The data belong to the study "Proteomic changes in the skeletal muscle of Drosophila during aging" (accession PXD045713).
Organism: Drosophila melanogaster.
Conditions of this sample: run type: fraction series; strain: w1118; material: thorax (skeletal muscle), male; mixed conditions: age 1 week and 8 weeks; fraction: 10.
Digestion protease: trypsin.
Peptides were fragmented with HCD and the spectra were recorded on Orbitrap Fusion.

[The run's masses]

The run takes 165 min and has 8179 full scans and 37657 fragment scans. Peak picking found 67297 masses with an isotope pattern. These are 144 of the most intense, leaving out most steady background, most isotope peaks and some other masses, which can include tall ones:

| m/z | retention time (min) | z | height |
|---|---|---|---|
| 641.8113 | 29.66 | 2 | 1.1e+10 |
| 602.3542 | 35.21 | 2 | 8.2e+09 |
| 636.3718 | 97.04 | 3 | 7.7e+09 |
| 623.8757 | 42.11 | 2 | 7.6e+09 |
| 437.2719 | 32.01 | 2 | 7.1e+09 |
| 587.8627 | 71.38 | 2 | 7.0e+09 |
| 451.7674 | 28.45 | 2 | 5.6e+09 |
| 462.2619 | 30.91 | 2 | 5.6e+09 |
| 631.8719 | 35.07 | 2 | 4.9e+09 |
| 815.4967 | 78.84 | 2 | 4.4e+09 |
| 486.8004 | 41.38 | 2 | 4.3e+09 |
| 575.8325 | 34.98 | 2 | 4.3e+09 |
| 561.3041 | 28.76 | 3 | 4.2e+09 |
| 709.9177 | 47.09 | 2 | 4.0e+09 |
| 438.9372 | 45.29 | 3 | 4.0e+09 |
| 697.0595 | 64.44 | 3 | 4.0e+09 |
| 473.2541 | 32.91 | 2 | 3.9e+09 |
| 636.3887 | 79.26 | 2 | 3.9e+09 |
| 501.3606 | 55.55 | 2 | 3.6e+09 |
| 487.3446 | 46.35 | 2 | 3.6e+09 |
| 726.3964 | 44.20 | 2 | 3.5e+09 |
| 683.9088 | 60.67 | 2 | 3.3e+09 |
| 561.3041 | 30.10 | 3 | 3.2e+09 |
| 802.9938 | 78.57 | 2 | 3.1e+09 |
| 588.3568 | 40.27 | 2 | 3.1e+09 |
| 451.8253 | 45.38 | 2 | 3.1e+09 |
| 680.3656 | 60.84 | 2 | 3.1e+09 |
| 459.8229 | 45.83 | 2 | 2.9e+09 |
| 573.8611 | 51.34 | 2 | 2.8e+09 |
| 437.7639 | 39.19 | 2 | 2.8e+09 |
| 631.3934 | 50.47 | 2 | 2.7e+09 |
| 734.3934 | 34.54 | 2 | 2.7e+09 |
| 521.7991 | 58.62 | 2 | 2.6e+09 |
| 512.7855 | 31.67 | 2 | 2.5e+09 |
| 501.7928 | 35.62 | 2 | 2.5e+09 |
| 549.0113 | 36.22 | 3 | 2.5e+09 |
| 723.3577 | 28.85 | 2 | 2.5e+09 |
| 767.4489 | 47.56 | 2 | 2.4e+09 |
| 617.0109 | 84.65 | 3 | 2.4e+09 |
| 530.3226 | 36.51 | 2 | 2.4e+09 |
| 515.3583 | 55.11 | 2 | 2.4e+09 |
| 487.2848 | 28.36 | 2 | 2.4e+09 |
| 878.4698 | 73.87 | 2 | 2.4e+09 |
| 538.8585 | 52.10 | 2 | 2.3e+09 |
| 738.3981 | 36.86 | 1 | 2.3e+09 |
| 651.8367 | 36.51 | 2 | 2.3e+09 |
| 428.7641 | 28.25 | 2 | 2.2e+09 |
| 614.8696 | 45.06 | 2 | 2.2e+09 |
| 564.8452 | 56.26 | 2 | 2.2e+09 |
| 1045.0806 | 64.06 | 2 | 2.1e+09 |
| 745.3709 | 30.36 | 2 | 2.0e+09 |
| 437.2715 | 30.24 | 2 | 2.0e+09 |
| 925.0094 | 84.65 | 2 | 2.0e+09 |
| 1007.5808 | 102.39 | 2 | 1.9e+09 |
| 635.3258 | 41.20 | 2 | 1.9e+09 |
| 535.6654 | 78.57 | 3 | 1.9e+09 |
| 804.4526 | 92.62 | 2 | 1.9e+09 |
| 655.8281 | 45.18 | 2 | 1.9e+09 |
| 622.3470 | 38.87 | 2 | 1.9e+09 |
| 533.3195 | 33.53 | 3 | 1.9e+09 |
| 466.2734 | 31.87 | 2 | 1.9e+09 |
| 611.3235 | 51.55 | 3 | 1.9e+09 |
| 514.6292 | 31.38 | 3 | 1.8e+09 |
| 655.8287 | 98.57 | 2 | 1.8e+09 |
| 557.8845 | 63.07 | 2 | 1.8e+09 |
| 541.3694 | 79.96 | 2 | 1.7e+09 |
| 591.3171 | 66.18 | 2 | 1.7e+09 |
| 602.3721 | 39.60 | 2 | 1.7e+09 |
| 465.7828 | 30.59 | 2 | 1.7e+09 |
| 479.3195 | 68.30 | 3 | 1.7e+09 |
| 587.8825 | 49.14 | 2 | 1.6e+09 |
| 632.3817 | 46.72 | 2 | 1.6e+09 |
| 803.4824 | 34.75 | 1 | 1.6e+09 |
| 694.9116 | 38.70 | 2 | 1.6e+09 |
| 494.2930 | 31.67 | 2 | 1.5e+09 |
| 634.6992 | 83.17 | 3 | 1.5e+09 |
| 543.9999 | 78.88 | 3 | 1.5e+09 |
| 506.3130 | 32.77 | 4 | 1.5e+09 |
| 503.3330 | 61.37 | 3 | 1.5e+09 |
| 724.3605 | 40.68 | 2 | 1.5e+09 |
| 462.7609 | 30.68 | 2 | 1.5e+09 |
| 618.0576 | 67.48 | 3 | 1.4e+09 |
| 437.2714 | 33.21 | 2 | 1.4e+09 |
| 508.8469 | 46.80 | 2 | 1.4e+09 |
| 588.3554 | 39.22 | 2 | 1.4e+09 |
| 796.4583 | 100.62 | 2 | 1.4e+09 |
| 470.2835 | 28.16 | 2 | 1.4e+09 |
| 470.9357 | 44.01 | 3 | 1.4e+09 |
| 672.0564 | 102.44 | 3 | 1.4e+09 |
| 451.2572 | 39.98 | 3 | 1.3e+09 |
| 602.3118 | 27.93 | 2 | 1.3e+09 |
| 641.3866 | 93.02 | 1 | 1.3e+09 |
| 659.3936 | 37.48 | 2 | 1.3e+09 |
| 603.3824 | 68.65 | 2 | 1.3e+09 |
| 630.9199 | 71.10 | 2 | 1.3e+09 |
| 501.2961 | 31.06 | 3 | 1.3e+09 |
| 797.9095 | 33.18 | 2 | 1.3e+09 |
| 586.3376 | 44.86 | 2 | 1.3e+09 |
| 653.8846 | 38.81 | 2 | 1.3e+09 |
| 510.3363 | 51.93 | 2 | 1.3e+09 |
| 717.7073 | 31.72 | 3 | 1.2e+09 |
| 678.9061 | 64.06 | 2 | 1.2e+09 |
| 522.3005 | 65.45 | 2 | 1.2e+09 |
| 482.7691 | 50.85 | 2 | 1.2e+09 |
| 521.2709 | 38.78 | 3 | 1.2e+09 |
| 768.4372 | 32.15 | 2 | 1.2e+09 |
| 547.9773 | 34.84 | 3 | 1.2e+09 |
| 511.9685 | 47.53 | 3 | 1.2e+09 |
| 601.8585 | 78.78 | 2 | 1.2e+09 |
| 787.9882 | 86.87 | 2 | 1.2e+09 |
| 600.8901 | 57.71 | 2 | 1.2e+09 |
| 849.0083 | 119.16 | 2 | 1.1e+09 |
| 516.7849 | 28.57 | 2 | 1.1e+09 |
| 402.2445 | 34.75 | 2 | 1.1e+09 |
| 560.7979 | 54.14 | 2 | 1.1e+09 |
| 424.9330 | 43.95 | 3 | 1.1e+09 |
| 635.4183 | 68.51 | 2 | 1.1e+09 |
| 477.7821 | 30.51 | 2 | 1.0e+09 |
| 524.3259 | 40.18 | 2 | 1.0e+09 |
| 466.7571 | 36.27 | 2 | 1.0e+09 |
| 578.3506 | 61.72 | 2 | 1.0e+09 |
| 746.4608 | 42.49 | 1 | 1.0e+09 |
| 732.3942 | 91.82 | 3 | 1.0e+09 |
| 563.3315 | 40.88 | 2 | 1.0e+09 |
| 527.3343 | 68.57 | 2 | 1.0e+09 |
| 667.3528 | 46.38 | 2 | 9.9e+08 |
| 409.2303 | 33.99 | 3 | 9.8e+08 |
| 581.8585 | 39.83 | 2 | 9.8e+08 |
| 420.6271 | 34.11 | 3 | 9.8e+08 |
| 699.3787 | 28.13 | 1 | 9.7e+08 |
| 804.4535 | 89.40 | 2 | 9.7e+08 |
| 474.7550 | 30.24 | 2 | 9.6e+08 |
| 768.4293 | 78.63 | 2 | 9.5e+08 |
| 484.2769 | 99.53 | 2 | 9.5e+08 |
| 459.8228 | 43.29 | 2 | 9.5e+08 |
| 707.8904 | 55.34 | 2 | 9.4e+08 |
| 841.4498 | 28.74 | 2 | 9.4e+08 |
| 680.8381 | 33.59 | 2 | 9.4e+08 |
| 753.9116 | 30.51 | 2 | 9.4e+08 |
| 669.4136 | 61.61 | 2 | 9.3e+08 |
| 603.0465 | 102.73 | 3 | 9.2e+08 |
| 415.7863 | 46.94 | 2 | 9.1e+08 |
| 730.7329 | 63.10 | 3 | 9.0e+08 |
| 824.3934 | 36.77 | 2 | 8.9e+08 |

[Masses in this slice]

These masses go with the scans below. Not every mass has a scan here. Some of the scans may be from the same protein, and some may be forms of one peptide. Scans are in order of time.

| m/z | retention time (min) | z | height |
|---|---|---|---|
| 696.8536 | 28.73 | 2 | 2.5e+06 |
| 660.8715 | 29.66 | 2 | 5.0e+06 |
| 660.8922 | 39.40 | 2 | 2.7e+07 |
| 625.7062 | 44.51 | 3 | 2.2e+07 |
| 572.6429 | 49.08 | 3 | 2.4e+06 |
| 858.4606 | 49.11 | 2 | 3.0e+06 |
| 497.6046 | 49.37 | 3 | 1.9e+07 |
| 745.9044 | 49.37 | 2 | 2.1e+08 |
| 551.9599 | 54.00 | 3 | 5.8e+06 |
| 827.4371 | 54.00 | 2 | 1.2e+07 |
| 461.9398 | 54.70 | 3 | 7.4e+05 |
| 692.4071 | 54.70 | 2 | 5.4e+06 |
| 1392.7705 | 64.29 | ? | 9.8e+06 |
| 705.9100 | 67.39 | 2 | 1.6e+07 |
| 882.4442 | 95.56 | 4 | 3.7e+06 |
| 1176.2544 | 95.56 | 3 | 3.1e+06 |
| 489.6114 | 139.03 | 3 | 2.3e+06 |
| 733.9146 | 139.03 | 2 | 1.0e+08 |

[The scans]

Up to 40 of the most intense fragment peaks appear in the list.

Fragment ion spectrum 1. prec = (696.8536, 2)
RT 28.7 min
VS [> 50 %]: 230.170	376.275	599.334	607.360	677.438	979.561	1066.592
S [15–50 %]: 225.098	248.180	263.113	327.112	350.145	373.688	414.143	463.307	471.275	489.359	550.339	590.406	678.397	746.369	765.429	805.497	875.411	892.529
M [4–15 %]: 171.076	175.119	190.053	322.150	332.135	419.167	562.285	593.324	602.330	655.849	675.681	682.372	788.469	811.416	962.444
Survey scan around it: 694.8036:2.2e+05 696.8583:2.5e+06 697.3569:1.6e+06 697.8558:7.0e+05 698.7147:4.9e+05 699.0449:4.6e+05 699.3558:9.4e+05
Peak labels:
376.275: y1 +K(tmt)
489.359: y2 +L
590.406: y3 +T
677.438: y4 +S
805.497: y5 +Q
892.529: y6 +S
979.561: y7 +S
1066.592: y8 +S
602.330: y9²⁺ +H
190.053: b1 +(ac)-M(ox)
327.112: b2 +H
414.143: b3 +S
788.469: y5-NH3
593.324: y9-H2O²⁺
263.113: b2-CH4SO
350.145: b3-CH4SO
225.098: internal HS
230.170: tag ion
Ranked matches:
1. (ac)-M(ox)HSSSQSTLK(tmt) | very high

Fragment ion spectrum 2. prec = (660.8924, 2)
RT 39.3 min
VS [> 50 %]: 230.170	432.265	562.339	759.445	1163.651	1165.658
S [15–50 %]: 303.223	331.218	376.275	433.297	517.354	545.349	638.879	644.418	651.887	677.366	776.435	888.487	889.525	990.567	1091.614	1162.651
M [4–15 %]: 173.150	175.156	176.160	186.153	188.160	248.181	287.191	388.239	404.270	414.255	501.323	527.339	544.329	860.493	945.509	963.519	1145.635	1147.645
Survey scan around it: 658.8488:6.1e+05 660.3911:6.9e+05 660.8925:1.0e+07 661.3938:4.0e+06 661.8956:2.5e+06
Peak labels:
376.275: y1 +K(tmt)
433.297: y2 +G
562.339: y3 +E
677.366: y4 +D
776.435: y5 +V
889.525: y6 +I
990.567: y7 +T
331.218: b1 +(tmt)-T
432.265: b2 +T
545.349: b3 +I
644.418: b4 +V
759.445: b5 +D
888.487: b6 +E
945.509: b7 +G
544.329: y3-H2O
414.255: b2-H2O
527.339: b3-H2O
303.223: a1
404.270: a2
517.354: a3
860.493: a6
651.887: precursor-H2O²⁺
230.170: tag ion
Ranked matches:
1. (tmt)-TTIVDEGK(tmt) | very high

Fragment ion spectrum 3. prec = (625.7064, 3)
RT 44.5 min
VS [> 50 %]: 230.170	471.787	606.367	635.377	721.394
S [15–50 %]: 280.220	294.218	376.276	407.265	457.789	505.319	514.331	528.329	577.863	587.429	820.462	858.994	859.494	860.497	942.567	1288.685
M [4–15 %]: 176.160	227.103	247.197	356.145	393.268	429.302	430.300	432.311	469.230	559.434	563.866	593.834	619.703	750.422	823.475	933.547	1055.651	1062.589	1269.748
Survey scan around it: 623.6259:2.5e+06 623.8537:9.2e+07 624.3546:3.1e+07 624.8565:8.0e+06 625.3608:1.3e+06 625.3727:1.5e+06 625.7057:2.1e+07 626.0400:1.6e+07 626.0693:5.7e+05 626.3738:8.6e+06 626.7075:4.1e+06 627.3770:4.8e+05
Peak labels:
376.276: y1 +K(tmt)
505.319: y2 +E
606.367: y3 +T
721.394: y4 +D
820.462: y5 +V
933.547: y6 +I
1062.589: y7 +E
1288.685: y9 +PE
587.429: b1 +(tmt)-K(tmt)
294.218: b1²⁺
407.265: b3²⁺ +PE
942.567: b4 +E
471.787: b4²⁺
1055.651: b5 +I
528.329: b5²⁺
577.863: b6²⁺ +V
1269.748: b7 +D
635.377: b7²⁺
750.422: b9²⁺ +TE
559.434: a1
619.703: precursor-H2O³⁺
227.103: internal PE
356.145: internal PEE
469.230: internal PEEI
230.170: tag ion
Ranked matches:
1. (tmt)-K(tmt)PEEIVDTEK(tmt) | very high

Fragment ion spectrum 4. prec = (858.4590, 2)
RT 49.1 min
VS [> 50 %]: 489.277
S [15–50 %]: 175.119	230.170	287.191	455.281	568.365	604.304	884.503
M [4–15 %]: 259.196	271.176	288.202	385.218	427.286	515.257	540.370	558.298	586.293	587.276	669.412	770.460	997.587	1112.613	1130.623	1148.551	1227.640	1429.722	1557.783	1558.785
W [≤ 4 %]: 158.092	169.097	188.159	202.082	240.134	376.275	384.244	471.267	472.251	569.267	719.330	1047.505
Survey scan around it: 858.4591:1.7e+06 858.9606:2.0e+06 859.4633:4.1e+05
Peak labels:
175.119: y1 +R
288.202: y2 +L
489.277: y4 +SN
604.304: y5 +D
719.330: y6 +D
1047.505: y9 +TNI
1148.551: y10 +T
1429.722: y13 +PAI
287.191: b1 +(tmt)-G
384.244: b2 +P
455.281: b3 +A
568.365: b4 +I
669.412: b5 +T
770.460: b6 +T
884.503: b7 +N
997.587: b8 +I
1112.613: b9 +D
1227.640: b10 +D
158.092: y1-NH3
271.176: y2-NH3
385.218: y3-NH3
471.267: y4-H2O
472.251: y4-NH3
586.293: y5-H2O
587.276: y5-NH3
259.196: a1
427.286: a3
540.370: a4
169.097: internal PA
202.082: internal SN
230.170: tag ion
Ranked matches:
1. (tmt)-GPAITTNIDDSNLR | very high

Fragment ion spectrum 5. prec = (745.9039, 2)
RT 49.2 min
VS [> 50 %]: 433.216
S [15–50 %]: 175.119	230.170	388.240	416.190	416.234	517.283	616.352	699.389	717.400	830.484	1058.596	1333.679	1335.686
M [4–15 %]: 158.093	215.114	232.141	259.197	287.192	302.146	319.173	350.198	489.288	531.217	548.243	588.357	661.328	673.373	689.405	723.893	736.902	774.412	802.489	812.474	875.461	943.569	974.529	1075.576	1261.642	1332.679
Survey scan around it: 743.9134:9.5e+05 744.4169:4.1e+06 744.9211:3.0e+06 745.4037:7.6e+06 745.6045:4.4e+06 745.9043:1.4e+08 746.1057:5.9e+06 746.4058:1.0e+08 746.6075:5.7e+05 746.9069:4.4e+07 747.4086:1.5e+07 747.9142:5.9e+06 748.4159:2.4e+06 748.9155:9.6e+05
Peak labels:
175.119: y1 +R
232.141: y2 +G
319.173: y3 +S
433.216: y4 +N
548.243: y5 +D
661.328: y6 +L
774.412: y7 +L
875.461: y8 +T
974.529: y9 +V
1075.576: y10 +T
287.192: b1 +(tmt)-G
416.234: b2 +E
517.283: b3 +T
616.352: b4 +V
717.400: b5 +T
830.484: b6 +L
943.569: b7 +L
1058.596: b8 +D
158.093: y1-NH3
215.114: y2-NH3
302.146: y3-NH3
416.190: y4-NH3
531.217: y5-NH3
699.389: b5-H2O
812.474: b6-H2O
259.197: a1
388.240: a2
489.288: a3
588.357: a4
689.405: a5
802.489: a6
736.902: precursor-H2O²⁺
230.170: tag ion
Ranked matches:
1. (tmt)-GETVTLLDNSGR | very high

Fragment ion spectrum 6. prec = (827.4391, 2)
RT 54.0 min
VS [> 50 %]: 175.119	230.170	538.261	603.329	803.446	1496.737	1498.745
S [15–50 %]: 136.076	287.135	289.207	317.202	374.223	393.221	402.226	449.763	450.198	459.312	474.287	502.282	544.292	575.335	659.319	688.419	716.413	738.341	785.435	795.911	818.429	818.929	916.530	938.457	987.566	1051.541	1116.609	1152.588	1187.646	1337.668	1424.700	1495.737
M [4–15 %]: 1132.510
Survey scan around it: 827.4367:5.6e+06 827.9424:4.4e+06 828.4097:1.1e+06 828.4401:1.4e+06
Peak labels:
175.119: y1 +R
538.261: y4 +AYE
738.341: y6 +AE
938.457: y8 +SL
1051.541: y9 +I
1152.588: y10 +T
1337.668: y12 +GQ
317.202: b1 +(tmt)-S
374.223: b2 +G
502.282: b3 +Q
603.329: b4 +T
716.413: b5 +I
803.446: b6 +S
916.530: b7 +L
987.566: b8 +A
1116.609: b9 +E
1187.646: b10 +A
287.135: y2-NH3
450.198: y3-NH3
785.435: b6-H2O
289.207: a1
474.287: a3
575.335: a4
688.419: a5
818.429: precursor-H2O²⁺
818.929: precursor-NH3²⁺
136.076: imm Y
230.170: tag ion
Ranked matches:
1. (tmt)-SGQTISLAEAYER | very high

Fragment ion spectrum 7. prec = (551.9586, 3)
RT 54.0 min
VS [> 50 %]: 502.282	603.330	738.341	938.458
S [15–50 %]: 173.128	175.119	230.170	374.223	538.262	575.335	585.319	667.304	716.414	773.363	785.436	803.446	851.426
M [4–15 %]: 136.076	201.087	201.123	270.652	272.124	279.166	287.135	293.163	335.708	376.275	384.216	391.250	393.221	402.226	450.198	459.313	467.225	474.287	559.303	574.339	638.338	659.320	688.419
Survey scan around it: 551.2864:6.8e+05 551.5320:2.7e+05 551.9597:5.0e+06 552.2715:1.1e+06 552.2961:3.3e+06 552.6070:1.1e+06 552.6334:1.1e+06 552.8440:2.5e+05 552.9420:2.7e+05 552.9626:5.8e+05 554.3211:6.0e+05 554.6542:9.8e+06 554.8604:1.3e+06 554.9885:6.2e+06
The same neutral mass as scan 6, in a different charge state and at about the same time. Recurring here: scan 6's b3, b4, b5, b6, y1, y4, y6 and y8.
Peak labels:
175.119: y1 +R
467.225: y3 +YE
538.262: y4 +A
667.304: y5 +E
738.341: y6 +A
851.426: y7 +L
938.458: y8 +S
374.223: b2 +(tmt)-SG
502.282: b3 +Q
603.330: b4 +T
716.414: b5 +I
803.446: b6 +S
287.135: y2-NH3
450.198: y3-NH3
585.319: b4-H2O
785.436: b6-H2O
474.287: a3
575.335: a4
688.419: a5
173.128: internal IS-CO
201.087: internal AE
201.123: internal IS
272.124: internal AEA
136.076: imm Y
230.170: tag ion
Ranked matches:
1. (tmt)-SGQTISLAEAYER | very high

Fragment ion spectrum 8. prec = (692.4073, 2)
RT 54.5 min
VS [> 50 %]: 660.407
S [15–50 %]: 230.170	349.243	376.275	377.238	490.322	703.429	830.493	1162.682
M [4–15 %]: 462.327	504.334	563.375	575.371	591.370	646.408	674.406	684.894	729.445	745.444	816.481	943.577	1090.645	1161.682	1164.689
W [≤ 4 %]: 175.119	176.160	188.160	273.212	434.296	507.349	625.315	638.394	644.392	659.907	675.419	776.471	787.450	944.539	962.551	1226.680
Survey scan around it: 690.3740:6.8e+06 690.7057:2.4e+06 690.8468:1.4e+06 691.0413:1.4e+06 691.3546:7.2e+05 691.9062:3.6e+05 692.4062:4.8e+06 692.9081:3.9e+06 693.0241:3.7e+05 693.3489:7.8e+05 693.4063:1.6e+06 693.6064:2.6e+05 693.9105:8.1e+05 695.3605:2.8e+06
Peak labels:
376.275: y1 +K(tmt)
504.334: y2 +Q
575.371: y3 +A
646.408: y4 +A
377.238: b1 +(tmt)-F
490.322: b2 +I
591.370: b3 +T
729.445: y5-CH4SO
830.493: y6-CH4SO
943.577: y7-CH4SO
674.406: b4-CH4SO
745.444: b5-CH4SO
816.481: b6-CH4SO
944.539: b7-CH4SO
349.243: a1
462.327: a2
563.375: a3
660.407: precursor-CH4SO²⁺
230.170: tag ion
Ranked matches:
1. (tmt)-FITM(ox)AAQK(tmt) | very high

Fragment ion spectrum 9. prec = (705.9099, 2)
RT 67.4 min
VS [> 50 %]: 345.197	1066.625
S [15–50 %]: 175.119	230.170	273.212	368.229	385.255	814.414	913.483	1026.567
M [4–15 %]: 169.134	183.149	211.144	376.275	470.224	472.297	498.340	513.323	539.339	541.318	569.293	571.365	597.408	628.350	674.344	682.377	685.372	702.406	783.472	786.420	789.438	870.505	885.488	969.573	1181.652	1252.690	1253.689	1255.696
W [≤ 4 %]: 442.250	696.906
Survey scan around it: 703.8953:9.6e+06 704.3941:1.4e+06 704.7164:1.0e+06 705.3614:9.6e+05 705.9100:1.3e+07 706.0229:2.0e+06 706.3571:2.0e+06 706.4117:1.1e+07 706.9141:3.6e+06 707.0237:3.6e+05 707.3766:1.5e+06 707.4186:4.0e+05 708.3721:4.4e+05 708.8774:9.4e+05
Peak labels:
175.119: y1 +R
385.255: y3 +PL
498.340: y4 +I
597.408: y5 +V
783.472: y7 +GE
870.505: y8 +S
969.573: y9 +V
1066.625: y10 +P
345.197: b1 +(tmt)-D
442.250: b2 +P
541.318: b3 +V
628.350: b4 +S
685.372: b5 +G
814.414: b6 +E
913.483: b7 +V
1026.567: b8 +I
368.229: y3-NH3
513.323: a3
786.420: a6
885.488: a7
696.906: precursor-H2O²⁺
183.149: internal IP-CO
211.144: internal IP
470.224: internal PVSGE
569.293: internal PVSGEV
230.170: tag ion
Ranked matches:
1. (tmt)-DPVSGEVIPLR | very high

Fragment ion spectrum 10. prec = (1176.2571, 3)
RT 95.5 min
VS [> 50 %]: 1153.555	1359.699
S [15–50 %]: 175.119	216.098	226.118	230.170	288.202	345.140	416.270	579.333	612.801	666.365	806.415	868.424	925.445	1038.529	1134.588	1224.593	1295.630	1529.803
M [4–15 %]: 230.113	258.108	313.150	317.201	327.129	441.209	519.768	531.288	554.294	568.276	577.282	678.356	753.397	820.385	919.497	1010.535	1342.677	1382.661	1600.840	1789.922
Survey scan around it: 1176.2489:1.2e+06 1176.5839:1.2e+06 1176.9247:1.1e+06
Peak labels:
175.119: y1 +R
288.202: y2 +I
531.288: y4 +NE
678.356: y5 +F
806.415: y6 +Q
919.497: y7 +I
1134.588: y9 +SQ
1359.699: y11 +PQ
1529.803: y13 +GL
1600.840: y14 +A
317.201: b1 +(tmt)-S
416.270: b2 +V
579.333: b3 +Y
666.365: b4 +S
753.397: b5 +S
868.424: b6 +D
925.445: b7 +G
1038.529: b8 +L
1153.555: b9 +D
1224.593: b10 +A
1295.630: b11 +A
1382.661: b12 +S
1342.677: y11-NH3
1010.535: a8
216.098: internal SQ
226.118: internal PQ
230.113: internal AAS
258.108: internal QE
313.150: internal PQS
327.129: internal SQE-H2O
345.140: internal SQE
441.209: internal PQSQ
554.294: internal PQSQI
230.170: tag ion
Ranked matches:
1. (tmt)-SVYSSDGLDAASQEVSTAGLPQSQIQFNEIR | very high

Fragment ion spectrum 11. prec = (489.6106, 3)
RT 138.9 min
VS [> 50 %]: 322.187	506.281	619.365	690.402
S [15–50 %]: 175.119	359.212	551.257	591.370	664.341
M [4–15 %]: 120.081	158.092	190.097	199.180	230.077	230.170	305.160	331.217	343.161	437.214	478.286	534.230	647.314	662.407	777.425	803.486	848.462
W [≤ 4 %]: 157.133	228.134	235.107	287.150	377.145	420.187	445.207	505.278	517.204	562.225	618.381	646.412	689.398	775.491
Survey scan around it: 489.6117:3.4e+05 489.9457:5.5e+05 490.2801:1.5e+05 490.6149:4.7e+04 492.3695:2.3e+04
Peak labels:
175.119: y1 +R
322.187: y2 +F
437.214: y3 +D
551.257: y4 +N
664.341: y5 +L
777.425: y6 +I
848.462: y7 +A
359.212: b1 +(tmt)-E
506.281: b2 +F
619.365: b3 +L
690.402: b4 +A
803.486: b5 +I
158.092: y1-NH3
305.160: y2-NH3
420.187: y3-NH3
534.230: y4-NH3
647.314: y5-NH3
331.217: a1
478.286: a2
591.370: a3
662.407: a4
775.491: a5
228.134: internal LN
230.077: internal ND
343.161: internal LND
377.145: internal NDF
120.081: imm F
230.170: tag ion
Ranked matches:
1. (tmt)-EFLAILNDFR | very high

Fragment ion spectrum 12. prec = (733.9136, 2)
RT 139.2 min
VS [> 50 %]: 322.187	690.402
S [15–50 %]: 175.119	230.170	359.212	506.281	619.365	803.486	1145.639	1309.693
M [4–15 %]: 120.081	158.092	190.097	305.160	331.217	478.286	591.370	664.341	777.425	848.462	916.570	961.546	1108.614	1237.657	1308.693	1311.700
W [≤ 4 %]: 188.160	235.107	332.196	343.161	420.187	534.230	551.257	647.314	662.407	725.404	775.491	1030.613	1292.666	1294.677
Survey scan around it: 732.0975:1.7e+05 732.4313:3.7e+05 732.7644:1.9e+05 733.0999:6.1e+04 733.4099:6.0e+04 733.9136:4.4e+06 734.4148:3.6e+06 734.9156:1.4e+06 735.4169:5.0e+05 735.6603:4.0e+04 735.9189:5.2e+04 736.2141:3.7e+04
Same neutral mass as scan 11, at another charge and at about the same time. Shared peaks include scan 11's b4, b5, y1, y2, y4, y5, y6 and y7.
Peak labels:
175.119: y1 +R
322.187: y2 +F
551.257: y4 +ND
664.341: y5 +L
777.425: y6 +I
848.462: y7 +A
961.546: y8 +L
1108.614: y9 +F
359.212: b1 +(tmt)-E
506.281: b2 +F
619.365: b3 +L
690.402: b4 +A
803.486: b5 +I
916.570: b6 +L
1030.613: b7 +N
1145.639: b8 +D
158.092: y1-NH3
305.160: y2-NH3
420.187: y3-NH3
534.230: y4-NH3
647.314: y5-NH3
331.217: a1
478.286: a2
591.370: a3
662.407: a4
775.491: a5
725.404: precursor-NH3²⁺
332.196: internal FLA
343.161: internal LND
120.081: imm F
230.170: tag ion
Ranked matches:
1. (tmt)-EFLAILNDFR | very high

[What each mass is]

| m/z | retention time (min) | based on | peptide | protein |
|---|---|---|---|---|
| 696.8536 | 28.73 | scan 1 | (ac)-M(ox)HSSSQSTLK(tmt) | shot |
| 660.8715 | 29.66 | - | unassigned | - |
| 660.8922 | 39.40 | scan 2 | (tmt)-TTIVDEGK(tmt) | shot |
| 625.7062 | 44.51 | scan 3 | (tmt)-K(tmt)PEEIVDTEK(tmt) | shot |
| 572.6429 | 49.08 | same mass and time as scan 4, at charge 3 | (tmt)-GPAITTNIDDSNLR | shot |
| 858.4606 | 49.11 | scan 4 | (tmt)-GPAITTNIDDSNLR | shot |
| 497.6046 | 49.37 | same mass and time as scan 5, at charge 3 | (tmt)-GETVTLLDNSGR | shot |
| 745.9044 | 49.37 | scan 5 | (tmt)-GETVTLLDNSGR | shot |
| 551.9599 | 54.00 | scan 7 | (tmt)-SGQTISLAEAYER | shot |
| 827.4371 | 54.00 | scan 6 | (tmt)-SGQTISLAEAYER | shot |
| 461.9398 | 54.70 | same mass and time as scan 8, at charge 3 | (tmt)-FITM(ox)AAQK(tmt) | shot |
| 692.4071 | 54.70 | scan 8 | (tmt)-FITM(ox)AAQK(tmt) | shot |
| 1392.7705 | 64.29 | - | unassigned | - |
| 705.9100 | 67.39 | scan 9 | (tmt)-DPVSGEVIPLR | shot |
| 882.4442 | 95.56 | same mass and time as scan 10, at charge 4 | (tmt)-SVYSSDGLDAASQEVSTAGLPQSQIQFNEIR | shot |
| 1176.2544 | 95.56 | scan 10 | (tmt)-SVYSSDGLDAASQEVSTAGLPQSQIQFNEIR | shot |
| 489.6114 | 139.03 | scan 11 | (tmt)-EFLAILNDFR | shot |
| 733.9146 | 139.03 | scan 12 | (tmt)-EFLAILNDFR | shot |

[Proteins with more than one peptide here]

- Scans 1, 2, 3, 4, 5, 6, 7, 8, 9, 10, 11 and 12: 10 peptides of Short stop, isoform H (shot, A1Z9J3). These scans cover residues 1-10, 39-52, 895-906, 1452-1482, 1636-1648, 3361-3370, 3400-3407, 3774-3784, 5115-5122 and 5129-5138 of its 8805 residues.